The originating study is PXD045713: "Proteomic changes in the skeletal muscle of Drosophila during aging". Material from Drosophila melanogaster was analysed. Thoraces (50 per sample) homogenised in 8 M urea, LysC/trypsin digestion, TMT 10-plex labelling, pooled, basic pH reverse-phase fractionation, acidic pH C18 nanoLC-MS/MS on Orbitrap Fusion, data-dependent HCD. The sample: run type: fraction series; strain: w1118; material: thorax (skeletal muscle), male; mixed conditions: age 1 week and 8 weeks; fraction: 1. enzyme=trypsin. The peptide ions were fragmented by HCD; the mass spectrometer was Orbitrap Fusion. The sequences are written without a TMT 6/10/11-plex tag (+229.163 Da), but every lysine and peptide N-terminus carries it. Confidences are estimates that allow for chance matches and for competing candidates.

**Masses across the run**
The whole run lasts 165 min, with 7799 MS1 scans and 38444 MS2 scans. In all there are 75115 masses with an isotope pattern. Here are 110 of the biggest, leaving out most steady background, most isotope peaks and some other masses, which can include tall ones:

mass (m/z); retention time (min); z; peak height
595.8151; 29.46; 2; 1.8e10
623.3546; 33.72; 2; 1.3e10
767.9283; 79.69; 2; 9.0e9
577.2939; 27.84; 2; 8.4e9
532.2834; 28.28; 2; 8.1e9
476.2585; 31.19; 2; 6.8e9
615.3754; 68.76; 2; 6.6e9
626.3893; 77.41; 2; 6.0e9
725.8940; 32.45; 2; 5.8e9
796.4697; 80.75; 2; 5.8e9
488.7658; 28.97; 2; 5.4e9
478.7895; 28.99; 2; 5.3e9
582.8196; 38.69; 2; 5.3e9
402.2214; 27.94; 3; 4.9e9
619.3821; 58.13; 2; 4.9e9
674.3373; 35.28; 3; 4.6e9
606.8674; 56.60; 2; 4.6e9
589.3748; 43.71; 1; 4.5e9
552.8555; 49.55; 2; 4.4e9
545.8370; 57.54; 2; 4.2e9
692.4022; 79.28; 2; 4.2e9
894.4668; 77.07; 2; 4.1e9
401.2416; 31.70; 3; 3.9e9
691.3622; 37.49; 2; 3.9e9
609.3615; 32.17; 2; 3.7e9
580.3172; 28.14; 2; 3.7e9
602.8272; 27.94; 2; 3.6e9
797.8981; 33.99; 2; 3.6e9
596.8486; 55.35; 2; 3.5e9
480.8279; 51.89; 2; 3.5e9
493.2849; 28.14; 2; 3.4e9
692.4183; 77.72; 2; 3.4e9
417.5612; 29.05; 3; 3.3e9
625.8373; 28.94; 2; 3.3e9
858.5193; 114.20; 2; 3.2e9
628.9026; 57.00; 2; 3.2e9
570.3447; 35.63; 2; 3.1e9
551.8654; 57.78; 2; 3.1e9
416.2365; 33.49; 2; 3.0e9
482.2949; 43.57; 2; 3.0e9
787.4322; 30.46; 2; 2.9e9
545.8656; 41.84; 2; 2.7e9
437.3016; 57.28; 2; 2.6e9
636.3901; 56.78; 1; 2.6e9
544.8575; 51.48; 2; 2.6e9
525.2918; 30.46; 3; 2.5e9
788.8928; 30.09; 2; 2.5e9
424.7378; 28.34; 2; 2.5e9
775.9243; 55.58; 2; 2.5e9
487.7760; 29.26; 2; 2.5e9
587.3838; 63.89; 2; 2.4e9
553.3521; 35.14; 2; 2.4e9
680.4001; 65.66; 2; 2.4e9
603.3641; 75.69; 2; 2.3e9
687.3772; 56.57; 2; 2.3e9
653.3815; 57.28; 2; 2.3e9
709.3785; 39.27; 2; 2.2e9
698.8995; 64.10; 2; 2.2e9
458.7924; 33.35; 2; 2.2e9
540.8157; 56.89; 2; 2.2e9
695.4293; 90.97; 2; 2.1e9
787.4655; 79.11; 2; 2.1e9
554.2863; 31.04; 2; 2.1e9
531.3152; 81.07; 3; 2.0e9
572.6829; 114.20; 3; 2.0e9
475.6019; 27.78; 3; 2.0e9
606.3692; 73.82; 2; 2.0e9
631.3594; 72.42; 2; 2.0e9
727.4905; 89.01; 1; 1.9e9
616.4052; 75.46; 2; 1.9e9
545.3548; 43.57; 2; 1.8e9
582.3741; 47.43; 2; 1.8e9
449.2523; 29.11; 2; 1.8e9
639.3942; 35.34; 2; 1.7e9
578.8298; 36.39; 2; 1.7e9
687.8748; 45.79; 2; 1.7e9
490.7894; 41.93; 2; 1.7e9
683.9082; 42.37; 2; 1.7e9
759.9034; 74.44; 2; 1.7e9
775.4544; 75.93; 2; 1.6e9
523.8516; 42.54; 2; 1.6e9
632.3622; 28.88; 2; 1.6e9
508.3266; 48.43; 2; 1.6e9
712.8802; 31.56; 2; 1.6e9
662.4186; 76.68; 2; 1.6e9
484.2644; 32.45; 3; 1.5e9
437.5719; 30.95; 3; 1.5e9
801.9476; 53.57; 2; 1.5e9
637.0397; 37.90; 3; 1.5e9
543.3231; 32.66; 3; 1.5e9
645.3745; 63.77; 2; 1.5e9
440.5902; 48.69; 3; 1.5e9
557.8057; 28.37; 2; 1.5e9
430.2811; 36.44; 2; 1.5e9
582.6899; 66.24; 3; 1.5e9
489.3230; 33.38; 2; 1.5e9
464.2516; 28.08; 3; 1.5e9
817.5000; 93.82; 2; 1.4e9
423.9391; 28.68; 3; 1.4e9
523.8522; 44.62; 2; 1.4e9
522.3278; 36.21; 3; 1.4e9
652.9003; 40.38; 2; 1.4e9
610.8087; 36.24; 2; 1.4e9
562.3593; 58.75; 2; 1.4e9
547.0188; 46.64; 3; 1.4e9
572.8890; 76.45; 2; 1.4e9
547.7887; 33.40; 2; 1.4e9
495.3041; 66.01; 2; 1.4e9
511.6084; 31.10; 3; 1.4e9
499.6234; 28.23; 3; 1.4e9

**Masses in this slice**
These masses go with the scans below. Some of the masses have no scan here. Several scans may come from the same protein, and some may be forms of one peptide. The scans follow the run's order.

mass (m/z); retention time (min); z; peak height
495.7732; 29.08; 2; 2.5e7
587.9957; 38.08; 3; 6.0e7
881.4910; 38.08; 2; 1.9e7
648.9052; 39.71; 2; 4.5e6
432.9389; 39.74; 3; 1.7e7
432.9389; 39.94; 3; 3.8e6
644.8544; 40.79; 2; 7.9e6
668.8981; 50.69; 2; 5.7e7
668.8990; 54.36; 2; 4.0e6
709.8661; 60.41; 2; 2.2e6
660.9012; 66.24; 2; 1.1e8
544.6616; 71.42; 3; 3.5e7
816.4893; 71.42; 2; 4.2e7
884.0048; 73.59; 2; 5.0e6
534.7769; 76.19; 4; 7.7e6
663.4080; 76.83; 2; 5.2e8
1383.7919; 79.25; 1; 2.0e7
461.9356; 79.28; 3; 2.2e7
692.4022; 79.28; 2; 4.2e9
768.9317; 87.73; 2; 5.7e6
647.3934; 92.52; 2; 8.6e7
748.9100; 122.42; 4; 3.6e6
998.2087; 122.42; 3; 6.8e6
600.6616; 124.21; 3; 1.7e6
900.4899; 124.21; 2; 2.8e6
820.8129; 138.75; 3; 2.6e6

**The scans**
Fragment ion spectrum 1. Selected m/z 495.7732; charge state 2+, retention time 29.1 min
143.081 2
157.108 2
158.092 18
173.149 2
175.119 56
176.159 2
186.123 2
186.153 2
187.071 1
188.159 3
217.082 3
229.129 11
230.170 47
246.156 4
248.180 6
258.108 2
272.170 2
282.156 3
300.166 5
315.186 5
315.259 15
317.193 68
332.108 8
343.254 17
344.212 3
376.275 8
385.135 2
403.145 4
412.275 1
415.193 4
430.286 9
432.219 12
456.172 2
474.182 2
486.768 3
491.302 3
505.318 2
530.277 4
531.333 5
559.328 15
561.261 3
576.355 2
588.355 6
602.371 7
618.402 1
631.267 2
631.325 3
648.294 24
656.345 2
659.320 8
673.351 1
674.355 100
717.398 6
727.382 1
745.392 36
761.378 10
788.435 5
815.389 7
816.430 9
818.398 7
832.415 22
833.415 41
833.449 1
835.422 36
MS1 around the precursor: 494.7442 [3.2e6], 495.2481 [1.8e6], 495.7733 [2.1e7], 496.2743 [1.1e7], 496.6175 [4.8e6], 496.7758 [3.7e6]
Matched peaks: y1 +R (175.119) | y2 +A (246.156) | y3 +A (317.193) | y4 +D (432.219) | y5 +E (561.261) | y6 +S (648.294) | b1 +I (343.254) | b2 +S (430.286) | b3 +E (559.328) | b4 +D (674.355) | b5 +A (745.392) | b6 +A (816.430) | y1-H2O (157.108) | y1-NH3 (158.092) | y2-NH3 (229.129) | y3-NH3 (300.166) | y4-NH3 (415.193) | y6-NH3 (631.267) | b2-H2O (412.275) | b4-H2O (656.345) | b5-H2O (727.382) | a1 (315.259) | a3 (531.333) | a5 (717.398) | a6 (788.435) | prec-H2O++ (486.768) | AA internal (143.081) | DA internal (187.071) | SE internal (217.082) | DAA internal (258.108) | SED internal (332.108) | SEDA internal (403.145) | intact tag (230.170)
Proposed peptide: ISEDAAR [firm]

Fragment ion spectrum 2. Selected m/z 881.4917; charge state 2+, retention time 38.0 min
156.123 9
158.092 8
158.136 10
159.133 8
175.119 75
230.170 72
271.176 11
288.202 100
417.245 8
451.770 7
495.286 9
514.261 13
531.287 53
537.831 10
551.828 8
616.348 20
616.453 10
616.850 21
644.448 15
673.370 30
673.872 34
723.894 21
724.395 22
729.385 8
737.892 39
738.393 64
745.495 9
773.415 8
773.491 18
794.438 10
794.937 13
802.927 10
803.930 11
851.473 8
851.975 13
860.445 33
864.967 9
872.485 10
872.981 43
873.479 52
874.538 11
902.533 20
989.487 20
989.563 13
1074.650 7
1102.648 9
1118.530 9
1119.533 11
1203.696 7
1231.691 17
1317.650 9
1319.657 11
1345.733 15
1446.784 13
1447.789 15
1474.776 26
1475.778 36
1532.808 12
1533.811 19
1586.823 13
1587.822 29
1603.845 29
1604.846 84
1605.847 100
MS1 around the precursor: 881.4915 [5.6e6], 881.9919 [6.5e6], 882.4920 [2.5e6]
Matched peaks: y1 +R (175.119) | y2 +I (288.202) | y3 +E (417.245) | y4 +N (531.287) | y6 +LE (773.415) | y7 +S (860.445) | y8 +E (989.487) | y9 +E (1118.530) | y10 +K (1475.778) | y10++ (738.393) | b2 +GK (644.448) | b3 +E (773.491) | b4 +E (902.533) | b5 +S (989.563) | b5++ (495.286) | b6 +L (1102.648) | b6++ (551.828) | b7 +E (1231.691) | b7++ (616.348) | b8 +N (1345.733) | b8++ (673.370) | b9 +E (1474.776) | b9++ (737.892) | b10++ +I (794.438) | y1-NH3 (158.092) | y2-NH3 (271.176) | y4-NH3 (514.261) | b9-NH3++ (729.385) | a2 (616.453) | a3 (745.495) | a4 (874.538) | a6 (1074.650) | a7 (1203.696) | a9 (1446.784) | prec-H2O++ (872.485) | prec-NH3++ (872.981) | intact tag (230.170) | b7++ isotope (616.850) | b8++ isotope (673.872) | b10++ isotope (794.937) | prec-NH3++ isotope (873.479) | y9 isotope (1119.533) | a9 isotope (1447.789)
Proposed peptide: GKEESLENEIR [firm]

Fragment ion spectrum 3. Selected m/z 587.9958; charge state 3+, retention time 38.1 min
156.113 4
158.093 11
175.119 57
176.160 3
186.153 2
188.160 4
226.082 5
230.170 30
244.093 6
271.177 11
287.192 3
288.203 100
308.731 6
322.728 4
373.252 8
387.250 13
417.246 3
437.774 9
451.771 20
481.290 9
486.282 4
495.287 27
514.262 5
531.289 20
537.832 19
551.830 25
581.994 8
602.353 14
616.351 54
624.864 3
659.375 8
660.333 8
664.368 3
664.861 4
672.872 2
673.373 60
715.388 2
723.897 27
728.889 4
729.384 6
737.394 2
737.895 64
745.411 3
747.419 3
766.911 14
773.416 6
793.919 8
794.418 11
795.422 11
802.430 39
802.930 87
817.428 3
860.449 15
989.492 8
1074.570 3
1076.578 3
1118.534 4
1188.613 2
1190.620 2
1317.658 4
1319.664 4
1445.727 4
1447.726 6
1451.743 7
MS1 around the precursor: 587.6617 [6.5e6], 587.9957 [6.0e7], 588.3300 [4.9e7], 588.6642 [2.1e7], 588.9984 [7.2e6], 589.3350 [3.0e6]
Same neutral mass as scan 2, in a different charge state and at about the same time. The peaks in common include scan 2's y1, y2, y3, y4, y6, y7, y8 and y9.
Matched peaks: y1 +R (175.119) | y2 +I (288.203) | y3 +E (417.246) | y4 +N (531.289) | y5 +E (660.333) | y6 +L (773.416) | y7 +S (860.449) | y8 +E (989.492) | y9 +E (1118.534) | b1 +G (287.192) | b2++ +K (322.728) | b3++ +E (387.250) | b4++ +E (451.771) | b5++ +S (495.287) | b6++ +L (551.830) | b7++ +E (616.351) | b8++ +N (673.373) | b9++ +E (737.895) | y1-NH3 (158.093) | y2-NH3 (271.177) | y4-NH3 (514.262) | b5-H2O++ (486.282) | b8-H2O++ (664.368) | b8-NH3++ (664.861) | b9-H2O++ (728.889) | b9-NH3++ (729.384) | prec-H2O+++ (581.994) | EN-H2O internal (226.082) | EN internal (244.093) | intact tag (230.170)
Proposed peptide: GKEESLENEIR [firm]

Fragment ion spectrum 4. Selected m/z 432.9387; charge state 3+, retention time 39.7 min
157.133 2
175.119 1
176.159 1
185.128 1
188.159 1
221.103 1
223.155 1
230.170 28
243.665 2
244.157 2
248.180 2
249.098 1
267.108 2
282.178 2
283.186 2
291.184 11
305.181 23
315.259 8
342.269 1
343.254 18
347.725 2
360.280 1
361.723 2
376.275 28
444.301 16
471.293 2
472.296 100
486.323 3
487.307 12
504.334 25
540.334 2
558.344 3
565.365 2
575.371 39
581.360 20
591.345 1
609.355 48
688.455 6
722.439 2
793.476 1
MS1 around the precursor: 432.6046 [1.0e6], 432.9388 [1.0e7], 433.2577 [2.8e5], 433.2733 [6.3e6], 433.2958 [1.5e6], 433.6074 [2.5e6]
Matched peaks: y1 +K (376.275) | y2 +Q (504.334) | y3 +A (575.371) | y4 +L (688.455) | b1 +L (343.254) | b2 +E (472.296) | b3 +H (609.355) | b3++ (305.181) | b4 +L (722.439) | b4++ (361.723) | b5 +A (793.476) | y2-H2O (486.323) | y2-NH3 (487.307) | y2-NH3++ (244.157) | y3-NH3 (558.344) | b3-H2O (591.345) | a1 (315.259) | a2 (444.301) | a3 (581.360) | LA-CO internal (157.133) | LA internal (185.128) | EH-H2O internal (249.098) | EH internal (267.108) | intact tag (230.170)
Proposed peptide: LEHLAQK [firm]

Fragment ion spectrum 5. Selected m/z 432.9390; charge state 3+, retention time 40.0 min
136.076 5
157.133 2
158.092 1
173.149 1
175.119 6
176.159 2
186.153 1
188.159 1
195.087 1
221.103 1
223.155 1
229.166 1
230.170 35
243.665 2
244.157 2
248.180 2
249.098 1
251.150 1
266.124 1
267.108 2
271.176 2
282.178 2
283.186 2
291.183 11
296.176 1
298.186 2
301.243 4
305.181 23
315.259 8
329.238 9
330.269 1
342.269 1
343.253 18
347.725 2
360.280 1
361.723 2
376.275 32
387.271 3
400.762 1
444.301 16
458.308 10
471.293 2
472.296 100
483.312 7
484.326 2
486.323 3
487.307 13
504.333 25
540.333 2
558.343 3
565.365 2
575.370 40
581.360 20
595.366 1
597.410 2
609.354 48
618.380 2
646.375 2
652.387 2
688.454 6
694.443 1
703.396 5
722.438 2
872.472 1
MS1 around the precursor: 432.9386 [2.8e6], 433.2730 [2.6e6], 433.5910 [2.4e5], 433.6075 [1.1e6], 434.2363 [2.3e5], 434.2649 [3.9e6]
Same precursor as scan 4 and at about the same time. Recurring here: that scan's b3, b3++, b4, b4++, y1, y2, y3 and y4.
Matched peaks: y1 +K (376.275) | y2 +Q (504.333) | y3 +A (575.370) | y4 +L (688.454) | b1 +L (343.253) | b2 +E (472.296) | b3 +H (609.354) | b3++ (305.181) | b4 +L (722.438) | b4++ (361.723) | y2-H2O (486.323) | y2-NH3 (487.307) | y2-NH3++ (244.157) | y3-NH3 (558.343) | b3-H2O++ (296.176) | a1 (315.259) | a2 (444.301) | a3 (581.360) | a4 (694.443) | HL-CO internal (223.155) | EH-H2O internal (249.098) | HL internal (251.150) | EH internal (267.108) | intact tag (230.170)
Proposed peptide: LEHLAQK [firm]

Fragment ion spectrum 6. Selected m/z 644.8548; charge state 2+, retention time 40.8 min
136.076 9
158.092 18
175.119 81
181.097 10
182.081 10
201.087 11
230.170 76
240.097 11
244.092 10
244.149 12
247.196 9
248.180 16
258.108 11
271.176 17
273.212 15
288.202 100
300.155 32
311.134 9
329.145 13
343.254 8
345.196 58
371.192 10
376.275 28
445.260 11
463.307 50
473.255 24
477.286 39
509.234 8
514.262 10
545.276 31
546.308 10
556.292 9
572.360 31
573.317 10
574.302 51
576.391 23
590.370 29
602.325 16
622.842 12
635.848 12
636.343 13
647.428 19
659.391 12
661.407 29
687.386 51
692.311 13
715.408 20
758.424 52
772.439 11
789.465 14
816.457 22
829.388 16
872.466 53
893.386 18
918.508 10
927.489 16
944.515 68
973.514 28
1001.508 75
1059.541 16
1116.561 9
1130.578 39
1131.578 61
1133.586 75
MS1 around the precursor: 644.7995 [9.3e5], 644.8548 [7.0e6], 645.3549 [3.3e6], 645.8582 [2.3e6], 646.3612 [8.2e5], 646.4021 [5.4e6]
Matched peaks: y1 +R (175.119) | y2 +L (288.202) | y5 +ANE (602.325) | y6 +L (715.408) | y7 +T (816.457) | y8 +Q (944.515) | b1 +D (345.196) | b2 +Q (473.255) | b3 +T (574.302) | b4 +L (687.386) | b5 +A (758.424) | b6 +N (872.466) | b7 +E (1001.508) | y1-NH3 (158.092) | y2-NH3 (271.176) | y4-NH3 (514.262) | y8-NH3 (927.489) | b3-H2O (556.292) | a2 (445.260) | a3 (546.308) | a4 (659.391) | a7 (973.514) | prec-H2O++ (635.848) | prec-NH3++ (636.343) | NE internal (244.092) | intact tag (230.170)
Proposed peptide: DQTLANELR [firm]

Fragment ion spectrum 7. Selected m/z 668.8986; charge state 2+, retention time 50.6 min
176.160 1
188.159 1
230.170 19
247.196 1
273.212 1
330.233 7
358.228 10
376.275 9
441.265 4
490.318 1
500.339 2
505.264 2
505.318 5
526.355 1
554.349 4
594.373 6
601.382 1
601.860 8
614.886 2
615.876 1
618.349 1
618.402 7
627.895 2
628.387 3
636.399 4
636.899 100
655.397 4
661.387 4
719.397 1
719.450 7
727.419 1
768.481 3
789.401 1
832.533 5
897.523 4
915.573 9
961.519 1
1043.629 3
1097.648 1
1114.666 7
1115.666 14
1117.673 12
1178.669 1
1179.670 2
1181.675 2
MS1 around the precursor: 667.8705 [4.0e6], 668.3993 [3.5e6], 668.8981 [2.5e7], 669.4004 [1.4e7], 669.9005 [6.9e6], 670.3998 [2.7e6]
Matched peaks: y1 +K (376.275) | y2 +E (505.318) | y3 +L (618.402) | y4 +T (719.450) | y5 +L (832.533) | b1 +Q (358.228) | b2 +M(ox) (505.264) | b3 +L (618.349) | b4 +T (719.397) | b6 +LE (961.519) | y6-CH4SO (915.573) | b2-CH4SO (441.265) | b3-CH4SO (554.349) | b4-CH4SO (655.397) | b5-CH4SO (768.481) | b6-CH4SO (897.523) | a1 (330.233) | prec-CH4SO++ (636.899) | intact tag (230.170)
Proposed peptide: QM(ox)LTLEK [firm]

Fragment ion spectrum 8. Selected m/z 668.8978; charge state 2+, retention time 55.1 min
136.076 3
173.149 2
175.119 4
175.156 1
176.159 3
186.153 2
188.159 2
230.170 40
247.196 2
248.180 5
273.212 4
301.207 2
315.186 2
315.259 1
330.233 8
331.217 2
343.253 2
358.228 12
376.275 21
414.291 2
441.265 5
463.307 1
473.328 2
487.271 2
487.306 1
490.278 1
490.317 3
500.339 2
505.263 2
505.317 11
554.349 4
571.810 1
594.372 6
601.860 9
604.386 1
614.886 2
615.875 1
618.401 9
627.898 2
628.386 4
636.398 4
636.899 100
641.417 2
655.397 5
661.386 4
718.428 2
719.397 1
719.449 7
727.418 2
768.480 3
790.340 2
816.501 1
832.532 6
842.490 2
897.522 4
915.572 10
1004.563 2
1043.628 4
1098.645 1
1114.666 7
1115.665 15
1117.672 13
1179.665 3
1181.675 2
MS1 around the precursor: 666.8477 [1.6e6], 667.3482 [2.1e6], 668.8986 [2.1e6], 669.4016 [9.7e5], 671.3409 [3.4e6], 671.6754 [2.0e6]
The same precursor as scan 7, but 4 min later. Shared peaks include scan 7's b1, b2, b4, y1, y2, y3, y4 and y5.
Matched peaks: y1 +K (376.275) | y2 +E (505.317) | y3 +L (618.401) | y4 +T (719.449) | y5 +L (832.532) | b1 +Q (358.228) | b2 +M(ox) (505.263) | b4 +LT (719.397) | y2-H2O (487.306) | y6-CH4SO (915.572) | b2-CH4SO (441.265) | b3-CH4SO (554.349) | b4-CH4SO (655.397) | b5-CH4SO (768.480) | b6-CH4SO (897.522) | a1 (330.233) | prec-CH4SO++ (636.899) | intact tag (230.170)
Proposed peptide: QM(ox)LTLEK [firm]

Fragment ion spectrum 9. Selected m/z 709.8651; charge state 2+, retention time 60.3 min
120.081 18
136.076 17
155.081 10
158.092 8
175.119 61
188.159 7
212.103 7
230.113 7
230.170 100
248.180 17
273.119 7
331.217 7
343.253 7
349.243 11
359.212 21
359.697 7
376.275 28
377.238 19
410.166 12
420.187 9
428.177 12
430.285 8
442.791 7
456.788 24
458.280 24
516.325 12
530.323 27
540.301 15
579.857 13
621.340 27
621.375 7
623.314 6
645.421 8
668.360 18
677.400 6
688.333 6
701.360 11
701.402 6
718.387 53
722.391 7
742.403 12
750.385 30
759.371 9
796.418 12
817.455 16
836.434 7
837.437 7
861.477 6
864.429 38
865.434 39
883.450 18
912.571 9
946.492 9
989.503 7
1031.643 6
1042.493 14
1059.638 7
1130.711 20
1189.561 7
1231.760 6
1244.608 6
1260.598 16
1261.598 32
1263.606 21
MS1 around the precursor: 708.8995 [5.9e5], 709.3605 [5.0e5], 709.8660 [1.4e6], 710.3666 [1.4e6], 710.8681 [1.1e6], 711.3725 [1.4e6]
Matched peaks: y1 +R (175.119) | y5 (623.314) | y8 +YQQ (1042.493) | b1 +F (377.238) | b2 +Y (540.301) | b3 +Q (668.360) | b4 +Q (796.418) | b5 +S (883.450) | b8 +VFD (1244.608) | y1-NH3 (158.092) | y2-NH3 (273.119) | y3-NH3 (420.187) | b5-H2O (865.434) | a1 (349.243) | F immonium (120.081) | Y immonium (136.076) | intact tag (230.170)
Proposed peptide: FYQQSVFDR [firm]

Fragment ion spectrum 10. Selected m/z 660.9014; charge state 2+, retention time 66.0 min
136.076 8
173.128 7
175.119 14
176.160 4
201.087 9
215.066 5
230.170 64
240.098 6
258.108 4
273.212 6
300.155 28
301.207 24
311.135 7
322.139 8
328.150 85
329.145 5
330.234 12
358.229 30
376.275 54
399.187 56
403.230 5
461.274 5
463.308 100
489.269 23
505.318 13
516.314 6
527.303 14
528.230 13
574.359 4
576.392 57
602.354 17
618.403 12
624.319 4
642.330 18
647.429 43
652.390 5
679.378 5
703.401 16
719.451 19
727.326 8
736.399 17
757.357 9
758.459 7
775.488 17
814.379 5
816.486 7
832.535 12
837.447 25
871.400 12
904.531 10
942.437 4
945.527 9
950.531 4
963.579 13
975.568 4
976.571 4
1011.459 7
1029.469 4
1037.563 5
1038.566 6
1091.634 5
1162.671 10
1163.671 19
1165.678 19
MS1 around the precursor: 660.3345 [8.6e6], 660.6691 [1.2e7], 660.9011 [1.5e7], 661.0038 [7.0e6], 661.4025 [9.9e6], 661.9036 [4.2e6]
Against scan 8, this peptide measures about 15.99 Da lighter. Recurring here: scan 8's b1, y1, y2, y3, y4 and y5. Shifted by that mass: scan 8's b2 to 489.269, b4 to 703.401.
Matched peaks: y1 +K (376.275) | y2 +E (505.318) | y3 +L (618.403) | y4 +T (719.451) | y5 +L (832.535) | y6 +M (963.579) | b1 +Q (358.229) | b2 +M (489.269) | b3 +L (602.354) | b4 +T (703.401) | b5 +L (816.486) | b6 +E (945.527) | a1 (330.234) | a2 (461.274) | a3 (574.359) | prec-NH3++ (652.390) | intact tag (230.170)
Proposed peptide: QMLTLEK [firm]
Probable second peptide in the scan: APEDDGGASITGYIVER [z=3] - y1 (175.119) | y3 (403.230) | y4 (516.314) | b3 (527.303) | b4 (642.330) | y5 (679.378) | y6 (736.399) | b5 (757.357) | b6 (814.379) | y7 (837.447) | b7 (871.400) | b8 (942.437) | y8 (950.531) | b9 (1029.469) | y9 (1037.563)

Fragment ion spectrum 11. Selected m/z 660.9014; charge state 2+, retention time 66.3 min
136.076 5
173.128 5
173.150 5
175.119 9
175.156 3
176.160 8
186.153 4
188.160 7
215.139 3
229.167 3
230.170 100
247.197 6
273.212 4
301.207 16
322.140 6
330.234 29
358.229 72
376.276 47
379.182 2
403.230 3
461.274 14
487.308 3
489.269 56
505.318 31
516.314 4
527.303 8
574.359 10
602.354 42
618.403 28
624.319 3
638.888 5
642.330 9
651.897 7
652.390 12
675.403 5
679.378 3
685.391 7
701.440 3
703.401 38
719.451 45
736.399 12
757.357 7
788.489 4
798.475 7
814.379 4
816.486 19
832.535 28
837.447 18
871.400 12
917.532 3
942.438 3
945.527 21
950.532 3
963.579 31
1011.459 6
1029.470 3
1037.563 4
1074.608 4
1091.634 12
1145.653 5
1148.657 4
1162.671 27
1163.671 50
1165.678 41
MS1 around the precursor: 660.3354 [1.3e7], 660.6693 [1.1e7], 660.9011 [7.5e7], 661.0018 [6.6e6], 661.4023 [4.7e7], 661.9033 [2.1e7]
Same precursor as scan 10 and at about the same time. Recurring here: scan 10's b5, b6, y1, y2, y3, y4, y5 and y6.
Matched peaks: y1 +K (376.276) | y2 +E (505.318) | y3 +L (618.403) | y4 +T (719.451) | y5 +L (832.535) | y6 +M (963.579) | b1 +Q (358.229) | b2 +M (489.269) | b3 +L (602.354) | b4 +T (703.401) | b5 +L (816.486) | b6 +E (945.527) | y2-H2O (487.308) | y4-H2O (701.440) | b4-H2O (685.391) | b5-H2O (798.475) | a1 (330.234) | a2 (461.274) | a3 (574.359) | a4 (675.403) | a5 (788.489) | a6 (917.532) | prec-H2O++ (651.897) | prec-NH3++ (652.390) | LT internal (215.139) | intact tag (230.170)
Proposed peptide: QMLTLEK [firm]
Probable second peptide in the scan: APEDDGGASITGYIVER [z=3] - y1 (175.119) | y3 (403.230) | y4 (516.314) | b3 (527.303) | b4 (642.330) | y5 (679.378) | y6 (736.399) | b5 (757.357) | b6 (814.379) | y7 (837.447) | b7 (871.400) | b8 (942.438) | y8 (950.532) | b9 (1029.470) | y9 (1037.563)

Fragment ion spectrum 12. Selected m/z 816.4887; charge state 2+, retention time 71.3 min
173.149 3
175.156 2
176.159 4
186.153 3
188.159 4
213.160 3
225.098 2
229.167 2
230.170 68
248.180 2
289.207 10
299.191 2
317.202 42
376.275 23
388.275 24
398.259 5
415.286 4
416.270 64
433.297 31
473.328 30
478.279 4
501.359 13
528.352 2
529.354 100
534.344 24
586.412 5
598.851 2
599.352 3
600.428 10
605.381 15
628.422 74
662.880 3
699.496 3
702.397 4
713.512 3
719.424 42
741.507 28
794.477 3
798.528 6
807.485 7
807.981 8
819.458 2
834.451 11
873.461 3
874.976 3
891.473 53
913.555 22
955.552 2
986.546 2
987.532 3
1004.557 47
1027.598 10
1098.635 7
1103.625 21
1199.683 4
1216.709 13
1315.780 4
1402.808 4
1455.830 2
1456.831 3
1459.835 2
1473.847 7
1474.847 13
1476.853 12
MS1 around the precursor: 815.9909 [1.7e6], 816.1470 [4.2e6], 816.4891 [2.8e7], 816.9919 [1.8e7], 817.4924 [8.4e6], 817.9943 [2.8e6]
Matched peaks: y1 +K (376.275) | y2 +G (433.297) | y3 +T (534.344) | y4 +A (605.381) | y5 +N (719.424) | y6 +D (834.451) | y7 +G (891.473) | y8 +L (1004.557) | y9 +V (1103.625) | y10 +L (1216.709) | y11 +V (1315.780) | b1 +S (317.202) | b2 +V (416.270) | b3 +L (529.354) | b4 +V (628.422) | b5 +L (741.507) | b6 +G (798.528) | b7 +D (913.555) | b8 +N (1027.598) | b9 +A (1098.635) | b10 +T (1199.683) | y2-H2O (415.286) | y5-NH3 (702.397) | y7-H2O (873.461) | y8-H2O (986.546) | y8-NH3 (987.532) | b2-H2O (398.259) | a1 (289.207) | a2 (388.275) | a3 (501.359) | a4 (600.428) | a5 (713.512) | prec-H2O++ (807.485) | prec-NH3++ (807.981) | VL internal (213.160) | intact tag (230.170)
Proposed peptide: SVLVLGDNATGK [firm]

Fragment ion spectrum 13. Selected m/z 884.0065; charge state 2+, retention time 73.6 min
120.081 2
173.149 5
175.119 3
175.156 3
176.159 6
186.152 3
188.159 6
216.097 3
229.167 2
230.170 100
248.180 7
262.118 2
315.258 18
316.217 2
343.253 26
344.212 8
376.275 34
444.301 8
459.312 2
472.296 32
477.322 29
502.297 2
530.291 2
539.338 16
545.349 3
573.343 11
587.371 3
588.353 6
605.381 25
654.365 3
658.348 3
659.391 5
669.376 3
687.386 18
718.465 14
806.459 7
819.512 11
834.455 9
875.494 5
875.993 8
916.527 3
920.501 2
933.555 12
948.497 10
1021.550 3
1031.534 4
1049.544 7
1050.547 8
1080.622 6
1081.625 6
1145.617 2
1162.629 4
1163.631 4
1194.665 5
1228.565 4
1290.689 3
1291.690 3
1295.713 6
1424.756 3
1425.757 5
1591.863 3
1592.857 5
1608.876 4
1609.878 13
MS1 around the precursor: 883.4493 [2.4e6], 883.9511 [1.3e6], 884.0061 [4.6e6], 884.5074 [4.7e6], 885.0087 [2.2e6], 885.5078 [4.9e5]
Matched peaks: y1 +K (376.275) | y2 +T (477.322) | y3 +Q (605.381) | y4 +L (718.465) | y5 +T (819.512) | y6 +N (933.555) | y7 +F (1080.622) | y8 +N (1194.665) | y9 +T (1295.713) | y10 +E (1424.756) | b1 +L (343.253) | b2 +E (472.296) | b3 +T (573.343) | b4 +N (687.386) | b5 +F (834.455) | b6 +N (948.497) | b7 +T (1049.544) | b8 +L (1162.629) | b9 +Q (1290.689) | y2-H2O (459.312) | y3-H2O (587.371) | y3-NH3 (588.353) | y6-NH3 (916.527) | b4-H2O (669.376) | b7-H2O (1031.534) | a1 (315.258) | a2 (444.301) | a3 (545.349) | a4 (659.391) | a5 (806.459) | a6 (920.501) | a7 (1021.550) | prec-NH3++ (875.494) | TN internal (216.097) | NF internal (262.118) | F immonium (120.081) | intact tag (230.170) | prec-NH3++ isotope (875.993) | b7 isotope (1050.547) | y7 isotope (1081.625) | b8 isotope (1163.631) | b9 isotope (1291.690) | y10 isotope (1425.757)
Proposed peptide: LETNFNTLQTK [firm]

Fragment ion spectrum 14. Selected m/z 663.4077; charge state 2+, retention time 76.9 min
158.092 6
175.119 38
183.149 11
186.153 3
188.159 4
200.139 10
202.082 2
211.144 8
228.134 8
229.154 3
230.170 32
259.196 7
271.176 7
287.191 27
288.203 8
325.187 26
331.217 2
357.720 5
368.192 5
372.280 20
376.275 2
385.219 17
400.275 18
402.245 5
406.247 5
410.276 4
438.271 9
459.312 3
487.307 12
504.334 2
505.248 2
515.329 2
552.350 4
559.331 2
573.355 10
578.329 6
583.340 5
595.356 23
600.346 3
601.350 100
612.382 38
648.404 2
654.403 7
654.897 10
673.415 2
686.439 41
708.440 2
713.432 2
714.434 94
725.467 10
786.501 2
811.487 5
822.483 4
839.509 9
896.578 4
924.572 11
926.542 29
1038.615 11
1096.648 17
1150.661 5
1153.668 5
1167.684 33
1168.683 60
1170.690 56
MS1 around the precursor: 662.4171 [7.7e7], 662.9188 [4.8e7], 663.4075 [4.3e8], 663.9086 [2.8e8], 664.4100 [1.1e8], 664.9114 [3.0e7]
Matched peaks: y1 +R (175.119) | y2 +L (288.203) | y3 +N (402.245) | y4 +I (515.329) | y5 +P (612.382) | y6 +I (725.467) | y7 +N (839.509) | y8 +S (926.542) | b1 +G (287.191) | b2 +I (400.275) | b3 +S (487.307) | b4 +N (601.350) | b5 +I (714.434) | b6 +P (811.487) | b7 +I (924.572) | b8 +N (1038.615) | y1-NH3 (158.092) | y2-NH3 (271.176) | y3-NH3 (385.219) | y5-NH3 (595.356) | y6-NH3 (708.440) | y7-NH3 (822.483) | b4-H2O (583.340) | a1 (259.196) | a2 (372.280) | a3 (459.312) | a4 (573.355) | a5 (686.439) | a7 (896.578) | prec-H2O++ (654.403) | prec-NH3++ (654.897) | IP-CO internal (183.149) | NI-CO internal (200.139) | SN internal (202.082) | IP internal (211.144) | NI internal (228.134) | NIP internal (325.187) | NIPI internal (438.271) | intact tag (230.170)
Proposed peptide: GISNIPINLR [firm]

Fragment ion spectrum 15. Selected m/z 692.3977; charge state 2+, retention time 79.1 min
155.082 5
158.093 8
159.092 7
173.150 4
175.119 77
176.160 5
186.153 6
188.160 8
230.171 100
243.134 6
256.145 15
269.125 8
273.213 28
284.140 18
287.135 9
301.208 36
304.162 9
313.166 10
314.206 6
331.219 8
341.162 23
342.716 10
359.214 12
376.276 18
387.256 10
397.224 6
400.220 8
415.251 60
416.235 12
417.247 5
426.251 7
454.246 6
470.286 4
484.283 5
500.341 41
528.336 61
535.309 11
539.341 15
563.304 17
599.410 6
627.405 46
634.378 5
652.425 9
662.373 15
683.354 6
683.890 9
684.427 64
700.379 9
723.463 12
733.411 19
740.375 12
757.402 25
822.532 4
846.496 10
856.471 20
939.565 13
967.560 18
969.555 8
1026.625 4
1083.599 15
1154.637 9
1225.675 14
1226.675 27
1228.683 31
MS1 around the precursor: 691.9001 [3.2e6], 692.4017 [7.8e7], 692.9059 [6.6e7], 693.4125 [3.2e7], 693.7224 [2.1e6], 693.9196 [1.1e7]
Matched peaks: y1 +R (175.119) | y2 +E (304.162) | y3 +I (417.247) | y5 +PW (700.379) | y6 +G (757.402) | y7 +V (856.471) | y8 +I (969.555) | y9 +N (1083.599) | b1 +A (301.208) | b2 +N (415.251) | b3 +I (528.336) | b4 +V (627.405) | b5 +G (684.427) | b7 +PW (967.560) | y1-NH3 (158.093) | y2-NH3 (287.135) | y3-NH3 (400.220) | y5-NH3 (683.354) | y6-NH3 (740.375) | a1 (273.213) | a2 (387.256) | a3 (500.341) | a4 (599.410) | a7 (939.565) | prec-NH3++ (683.890) | GP internal (155.082) | IE internal (243.134) | PW-CO internal (256.145) | PW internal (284.140) | GPW internal (341.162) | PWI internal (397.224) | GPWI internal (454.246) | W immonium (159.092) | intact tag (230.171)
Proposed peptide: ANIVGPWIER [firm]

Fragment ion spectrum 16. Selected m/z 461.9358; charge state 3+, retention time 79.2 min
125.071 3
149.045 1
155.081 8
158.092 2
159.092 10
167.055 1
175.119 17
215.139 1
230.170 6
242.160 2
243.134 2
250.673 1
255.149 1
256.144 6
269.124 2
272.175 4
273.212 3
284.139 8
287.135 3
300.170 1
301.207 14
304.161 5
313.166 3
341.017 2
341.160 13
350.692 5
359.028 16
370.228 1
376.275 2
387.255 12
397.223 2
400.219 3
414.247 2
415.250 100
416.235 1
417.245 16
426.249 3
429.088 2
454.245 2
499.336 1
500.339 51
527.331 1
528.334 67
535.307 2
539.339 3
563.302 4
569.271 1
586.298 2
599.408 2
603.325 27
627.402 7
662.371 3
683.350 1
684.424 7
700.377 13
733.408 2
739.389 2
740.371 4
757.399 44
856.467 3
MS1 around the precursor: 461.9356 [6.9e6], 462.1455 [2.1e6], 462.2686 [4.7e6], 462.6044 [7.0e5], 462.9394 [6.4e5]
Same neutral mass as scan 15, at another charge and at about the same time. Shared peaks include that scan's b4, b5, y1, y2, y3, y5, y6 and y7.
Matched peaks: y1 +R (175.119) | y2 +E (304.161) | y3 +I (417.245) | y4 +W (603.325) | y5 +P (700.377) | y5++ (350.692) | y6 +G (757.399) | y7 +V (856.467) | b1 +A (301.207) | b2 +N (415.250) | b3 +I (528.334) | b4 +V (627.402) | b5 +G (684.424) | y1-NH3 (158.092) | y2-NH3 (287.135) | y3-NH3 (400.219) | y4-NH3 (586.298) | y5-NH3 (683.350) | y6-H2O (739.389) | y6-NH3 (740.371) | a1 (273.212) | a2 (387.255) | a3 (500.339) | a4 (599.408) | GP internal (155.081) | IE-CO internal (215.139) | IE internal (243.134) | PW-CO internal (256.144) | WI-CO internal (272.175) | PW internal (284.139) | WI internal (300.170) | GPW internal (341.160) | PWI internal (397.223) | GPWI internal (454.245) | W immonium (159.092) | intact tag (230.170)
Proposed peptide: ANIVGPWIER [firm]

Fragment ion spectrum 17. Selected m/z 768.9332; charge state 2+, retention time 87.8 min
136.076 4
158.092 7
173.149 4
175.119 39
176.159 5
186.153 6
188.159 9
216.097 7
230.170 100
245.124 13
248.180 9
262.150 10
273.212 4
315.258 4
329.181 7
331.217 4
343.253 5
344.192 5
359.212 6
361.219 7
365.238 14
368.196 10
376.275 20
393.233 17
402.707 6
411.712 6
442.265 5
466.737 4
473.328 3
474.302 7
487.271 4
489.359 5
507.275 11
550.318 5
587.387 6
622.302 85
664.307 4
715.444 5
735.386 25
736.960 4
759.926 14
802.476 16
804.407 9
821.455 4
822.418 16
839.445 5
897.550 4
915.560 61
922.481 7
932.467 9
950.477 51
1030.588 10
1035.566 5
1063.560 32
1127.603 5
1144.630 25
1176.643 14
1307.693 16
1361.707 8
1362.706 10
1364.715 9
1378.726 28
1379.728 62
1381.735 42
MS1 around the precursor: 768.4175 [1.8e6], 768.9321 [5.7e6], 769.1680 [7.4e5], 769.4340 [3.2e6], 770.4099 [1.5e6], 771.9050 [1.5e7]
Matched peaks: y1 +R (175.119) | y2 +S (262.150) | y3 +V (361.219) | y4 +L (474.302) | y5 +L (587.387) | y6 +Q (715.444) | y7 +S (802.476) | y8 +I (915.560) | y9 +D (1030.588) | y10 +N (1144.630) | b1 +Y (393.233) | b2 +N (507.275) | b3 +D (622.302) | b4 +I (735.386) | b5 +S (822.418) | b6 +Q (950.477) | b7 +L (1063.560) | b8 +L (1176.643) | y1-NH3 (158.092) | y2-NH3 (245.124) | y3-NH3 (344.192) | y8-H2O (897.550) | y10-NH3 (1127.603) | b5-H2O (804.407) | b6-H2O (932.467) | a1 (365.238) | a6 (922.481) | a7 (1035.566) | prec-H2O++ (759.926) | SQ internal (216.097) | ISQ internal (329.181) | ISQL internal (442.265) | Y immonium (136.076) | intact tag (230.170)
Proposed peptide: YNDISQLLVSR [firm]

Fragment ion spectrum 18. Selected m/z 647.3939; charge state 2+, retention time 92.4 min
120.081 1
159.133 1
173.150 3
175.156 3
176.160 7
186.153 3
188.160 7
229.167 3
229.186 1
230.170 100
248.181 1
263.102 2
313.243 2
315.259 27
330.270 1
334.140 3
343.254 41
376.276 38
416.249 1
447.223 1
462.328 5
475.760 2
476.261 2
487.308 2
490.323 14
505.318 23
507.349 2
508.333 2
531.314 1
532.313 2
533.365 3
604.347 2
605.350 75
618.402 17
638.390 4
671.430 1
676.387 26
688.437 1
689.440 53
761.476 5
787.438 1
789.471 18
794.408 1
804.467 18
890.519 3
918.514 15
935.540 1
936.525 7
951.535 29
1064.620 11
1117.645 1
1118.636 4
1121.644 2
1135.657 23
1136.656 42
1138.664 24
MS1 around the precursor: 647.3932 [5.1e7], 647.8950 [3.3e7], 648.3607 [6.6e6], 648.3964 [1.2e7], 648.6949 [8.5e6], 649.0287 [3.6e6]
Matched peaks: y1 +K (376.276) | y2 +E (505.318) | y3 +L (618.402) | y4 +A (689.440) | y5 +D (804.467) | y6 +F (951.535) | b1 +L (343.254) | b2 +F (490.323) | b3 +D (605.350) | b4 +A (676.387) | b5 +L (789.471) | b6 +E (918.514) | y2-H2O (487.308) | y4-H2O (671.430) | y5-NH3 (787.438) | a1 (315.259) | a2 (462.328) | a5 (761.476) | a6 (890.519) | prec-H2O++ (638.390) | FD internal (263.102) | FDA internal (334.140) | FDAL internal (447.223) | F immonium (120.081) | intact tag (230.170)
Proposed peptide: LFDALEK [firm]

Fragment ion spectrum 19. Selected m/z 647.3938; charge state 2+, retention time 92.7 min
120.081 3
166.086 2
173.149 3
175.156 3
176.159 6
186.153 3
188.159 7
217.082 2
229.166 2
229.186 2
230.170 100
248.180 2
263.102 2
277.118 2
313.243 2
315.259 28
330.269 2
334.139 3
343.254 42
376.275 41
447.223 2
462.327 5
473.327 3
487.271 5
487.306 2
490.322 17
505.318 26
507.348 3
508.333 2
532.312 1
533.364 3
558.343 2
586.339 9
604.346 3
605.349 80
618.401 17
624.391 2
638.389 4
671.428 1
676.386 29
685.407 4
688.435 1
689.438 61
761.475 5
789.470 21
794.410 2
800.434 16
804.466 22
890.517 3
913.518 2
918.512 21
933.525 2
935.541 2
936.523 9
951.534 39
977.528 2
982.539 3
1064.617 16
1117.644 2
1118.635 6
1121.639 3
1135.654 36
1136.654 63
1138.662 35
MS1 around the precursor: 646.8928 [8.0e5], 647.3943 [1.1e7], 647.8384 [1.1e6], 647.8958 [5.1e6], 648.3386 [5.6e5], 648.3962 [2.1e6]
Same precursor as scan 18 and at about the same time. Shared peaks include scan 18's b5, b6, y1, y2, y3, y4, y5 and y6.
Matched peaks: y1 +K (376.275) | y2 +E (505.318) | y3 +L (618.401) | y4 +A (689.438) | y5 +D (804.466) | y6 +F (951.534) | b1 +L (343.254) | b2 +F (490.322) | b3 +D (605.349) | b4 +A (676.386) | b5 +L (789.470) | b6 +E (918.512) | y2-H2O (487.306) | y4-H2O (671.428) | y6-H2O (933.525) | a1 (315.259) | a2 (462.327) | a5 (761.475) | a6 (890.517) | prec-H2O++ (638.389) | FD internal (263.102) | FDA internal (334.139) | FDAL internal (447.223) | F immonium (120.081) | intact tag (230.170)
Proposed peptide: LFDALEK [firm]

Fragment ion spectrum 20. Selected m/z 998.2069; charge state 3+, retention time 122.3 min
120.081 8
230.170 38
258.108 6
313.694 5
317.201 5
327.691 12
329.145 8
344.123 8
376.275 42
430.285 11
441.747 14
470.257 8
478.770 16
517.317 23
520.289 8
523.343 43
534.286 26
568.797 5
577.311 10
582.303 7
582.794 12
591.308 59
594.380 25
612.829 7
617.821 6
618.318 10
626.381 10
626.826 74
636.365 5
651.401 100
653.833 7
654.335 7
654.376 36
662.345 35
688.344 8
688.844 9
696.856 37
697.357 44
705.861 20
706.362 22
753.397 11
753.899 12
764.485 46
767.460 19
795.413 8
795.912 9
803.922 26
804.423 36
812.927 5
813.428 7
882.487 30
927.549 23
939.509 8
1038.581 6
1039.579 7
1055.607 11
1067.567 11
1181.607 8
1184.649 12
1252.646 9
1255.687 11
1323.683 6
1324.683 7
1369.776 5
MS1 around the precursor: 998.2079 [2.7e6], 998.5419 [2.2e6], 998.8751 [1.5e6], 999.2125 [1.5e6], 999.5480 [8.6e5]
Matched peaks: y1 +K (376.275) | y2 +F (523.343) | y3 +A (594.380) | y4 +G (651.401) | y5 +I (764.485) | y6 +Y (927.549) | y7 +Q (1055.607) | y8 +E (1184.649) | y9 +A (1255.687) | b1 +S (317.201) | b2 +L (430.285) | b3 +S (517.317) | b4 +H (654.376) | b4++ (327.691) | b5 +L (767.460) | b6 +D (882.487) | b6++ (441.747) | b7 +G (939.509) | b7++ (470.257) | b8 +Q (1067.567) | b8++ (534.286) | b9 +N (1181.607) | b9++ (591.308) | b10 +A (1252.646) | b10++ (626.826) | b11 +A (1323.683) | b11++ (662.345) | b12++ +S (705.861) | b14++ +LT (812.927) | y7-NH3 (1038.581) | b4-H2O (636.365) | b9-H2O++ (582.303) | b9-NH3++ (582.794) | b10-H2O++ (617.821) | b10-NH3++ (618.318) | b11-NH3++ (653.833) | b12-H2O++ (696.856) | b13-H2O++ (753.397) | b14-H2O++ (803.922) | a4 (626.381) | EQ internal (258.108) | AEQ internal (329.145) | F immonium (120.081) | intact tag (230.170) | b11-NH3++ isotope (654.335) | b12-H2O++ isotope (697.357) | b12++ isotope (706.362) | b13-H2O++ isotope (753.899) | b14-H2O++ isotope (804.423) | b14++ isotope (813.428) | y7-NH3 isotope (1039.579) | b11 isotope (1324.683)
Proposed peptide: SLSHLDGQNAASLTLAEQYIGAFK [firm]

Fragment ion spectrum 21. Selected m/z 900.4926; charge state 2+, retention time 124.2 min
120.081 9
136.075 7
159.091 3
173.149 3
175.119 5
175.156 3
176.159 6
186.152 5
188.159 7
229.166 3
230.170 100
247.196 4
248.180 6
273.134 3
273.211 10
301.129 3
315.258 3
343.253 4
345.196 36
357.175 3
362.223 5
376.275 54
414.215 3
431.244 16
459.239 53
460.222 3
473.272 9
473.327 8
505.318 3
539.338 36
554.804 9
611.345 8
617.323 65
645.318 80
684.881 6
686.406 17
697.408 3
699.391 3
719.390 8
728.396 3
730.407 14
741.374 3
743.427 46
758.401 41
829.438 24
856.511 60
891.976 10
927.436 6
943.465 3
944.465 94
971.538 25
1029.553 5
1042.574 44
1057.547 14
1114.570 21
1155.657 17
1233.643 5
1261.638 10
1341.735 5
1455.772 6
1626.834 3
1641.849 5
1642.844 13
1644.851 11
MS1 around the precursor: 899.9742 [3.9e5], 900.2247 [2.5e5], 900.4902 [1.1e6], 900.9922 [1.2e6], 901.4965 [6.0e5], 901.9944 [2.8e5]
Matched peaks: y1 +K (376.275) | y2 +Y (539.338) | y3 +F (686.406) | y4 +G (743.427) | y5 +L (856.511) | y6 +D (971.538) | y7 +A (1042.574) | y8 +I (1155.657) | y9 +W (1341.735) | y10 +N (1455.772) | y10++ (728.396) | b1 +D (345.196) | b2 +N (459.239) | b3 +W (645.318) | b4 +I (758.401) | b5 +A (829.438) | b6 +D (944.465) | b7 +L (1057.547) | b8 +G (1114.570) | b9 +F (1261.638) | y10-H2O++ (719.390) | b4-NH3 (741.374) | b6-NH3 (927.436) | a2 (431.244) | a3 (617.323) | a4 (730.407) | a7 (1029.553) | a9 (1233.643) | prec-NH3++ (891.976) | NW-CO internal (273.134) | NW internal (301.129) | ADLG internal (357.175) | NWI internal (414.215) | F immonium (120.081) | Y immonium (136.075) | W immonium (159.091) | intact tag (230.170)
Proposed peptide: DNWIADLGFYK [firm]

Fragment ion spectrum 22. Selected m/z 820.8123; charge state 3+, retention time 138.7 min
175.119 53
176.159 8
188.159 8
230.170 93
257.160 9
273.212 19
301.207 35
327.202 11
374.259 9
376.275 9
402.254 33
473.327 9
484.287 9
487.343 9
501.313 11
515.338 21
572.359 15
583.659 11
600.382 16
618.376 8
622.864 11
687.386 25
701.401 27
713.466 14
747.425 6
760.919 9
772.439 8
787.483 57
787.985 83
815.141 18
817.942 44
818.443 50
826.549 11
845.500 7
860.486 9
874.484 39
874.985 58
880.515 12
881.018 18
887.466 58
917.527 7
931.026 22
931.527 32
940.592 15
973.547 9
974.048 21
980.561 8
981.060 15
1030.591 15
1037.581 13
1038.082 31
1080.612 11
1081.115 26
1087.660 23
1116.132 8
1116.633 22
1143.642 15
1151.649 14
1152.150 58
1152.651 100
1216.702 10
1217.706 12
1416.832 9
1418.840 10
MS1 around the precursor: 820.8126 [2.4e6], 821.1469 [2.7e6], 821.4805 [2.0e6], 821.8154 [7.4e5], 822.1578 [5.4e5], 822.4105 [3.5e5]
Matched peaks: y1 +R (175.119) | y4 +NLV (501.313) | y5 +V (600.382) | y6 +I (713.466) | y7 +L (826.549) | y8 +N (940.592) | y9 +F (1087.660) | y10 +E (1216.702) | y11++ +K (787.483) | y13++ +AD (880.515) | y15++ +GE (973.547) | y17++ +TL (1080.612) | b1 +A (301.207) | b2 +T (402.254) | b3 +L (515.338) | b4 +G (572.359) | b5 +E (701.401) | b6 +A (772.439) | b7 +D (887.466) | b8++ +K (622.864) | b9++ +E (687.386) | b10++ +F (760.919) | b11++ +N (817.942) | b12++ +L (874.484) | b13++ +I (931.026) | b14++ +V (980.561) | b15++ +N (1037.581) | y2-NH3 (257.160) | y4-NH3 (484.287) | a1 (273.212) | a2 (374.259) | a3 (487.343) | prec-NH3+++ (815.141) | IVN internal (327.202) | intact tag (230.170) | y11++ isotope (787.985) | b11++ isotope (818.443) | b12++ isotope (874.985) | y13++ isotope (881.018) | b13++ isotope (931.527) | b14++ isotope (981.060) | y17++ isotope (1081.115) | y10 isotope (1217.706)
Proposed peptide: ATLGEADKEFNLIVNLVR [firm]

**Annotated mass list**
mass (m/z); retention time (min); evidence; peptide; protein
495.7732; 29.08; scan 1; ISEDAAR; Nup98-96
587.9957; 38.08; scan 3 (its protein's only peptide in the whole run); GKEESLENEIR; CaMKI (rests on one peptide)
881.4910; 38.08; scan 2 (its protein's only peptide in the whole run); GKEESLENEIR; CaMKI (rests on one peptide)
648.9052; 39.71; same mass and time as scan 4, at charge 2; LEHLAQK; Actn
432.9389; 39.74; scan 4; LEHLAQK; Actn
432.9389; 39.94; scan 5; LEHLAQK; Actn
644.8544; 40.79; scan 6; DQTLANELR; Actn
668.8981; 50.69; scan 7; QM(ox)LTLEK; shi
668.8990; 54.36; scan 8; QM(ox)LTLEK; shi
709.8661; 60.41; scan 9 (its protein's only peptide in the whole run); FYQQSVFDR; PGAP3 (rests on one peptide)
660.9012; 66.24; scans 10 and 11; QMLTLEK; shi
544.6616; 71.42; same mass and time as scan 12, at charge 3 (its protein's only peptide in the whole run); SVLVLGDNATGK; Dlic (rests on one peptide)
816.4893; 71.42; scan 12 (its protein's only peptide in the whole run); SVLVLGDNATGK; Dlic (rests on one peptide)
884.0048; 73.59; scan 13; LETNFNTLQTK; Actn
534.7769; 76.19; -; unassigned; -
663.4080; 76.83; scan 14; GISNIPINLR; shi
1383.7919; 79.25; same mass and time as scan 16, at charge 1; ANIVGPWIER; Actn
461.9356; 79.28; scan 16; ANIVGPWIER; Actn
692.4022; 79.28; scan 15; ANIVGPWIER; Actn
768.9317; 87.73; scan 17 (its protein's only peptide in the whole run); YNDISQLLVSR; Pngl (rests on one peptide)
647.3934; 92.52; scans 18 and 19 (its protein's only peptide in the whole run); LFDALEK; Ptpa (rests on one peptide)
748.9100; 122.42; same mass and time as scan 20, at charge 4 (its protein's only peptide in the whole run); SLSHLDGQNAASLTLAEQYIGAFK; Stoml2 (rests on one peptide)
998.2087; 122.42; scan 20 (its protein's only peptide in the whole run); SLSHLDGQNAASLTLAEQYIGAFK; Stoml2 (rests on one peptide)
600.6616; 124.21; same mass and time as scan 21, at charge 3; DNWIADLGFYK; Nup98-96
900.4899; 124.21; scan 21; DNWIADLGFYK; Nup98-96
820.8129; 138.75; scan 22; ATLGEADKEFNLIVNLVR; Actn

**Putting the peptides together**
- Scans 1 and 21: 2 peptides of Nuclear pore complex protein Nup98-Nup96 (Nup98-96, Q9VCH5). These scans cover residues 1076-1082 and 1288-1298 of its 1960 residues.
- Scans 4, 5, 6, 13, 15, 16 and 22: 5 peptides of Alpha-actinin, sarcomeric (Actn, P18091). These scans cover residues 366-376, 424-430, 588-605, 647-655 and 671-680 of its 924 residues.
- Scans 7, 8, 10, 11 and 14: 2 peptides of Dynamin (shi, P27619). These scans cover residues 109-118 and 298-304 of its 877 residues.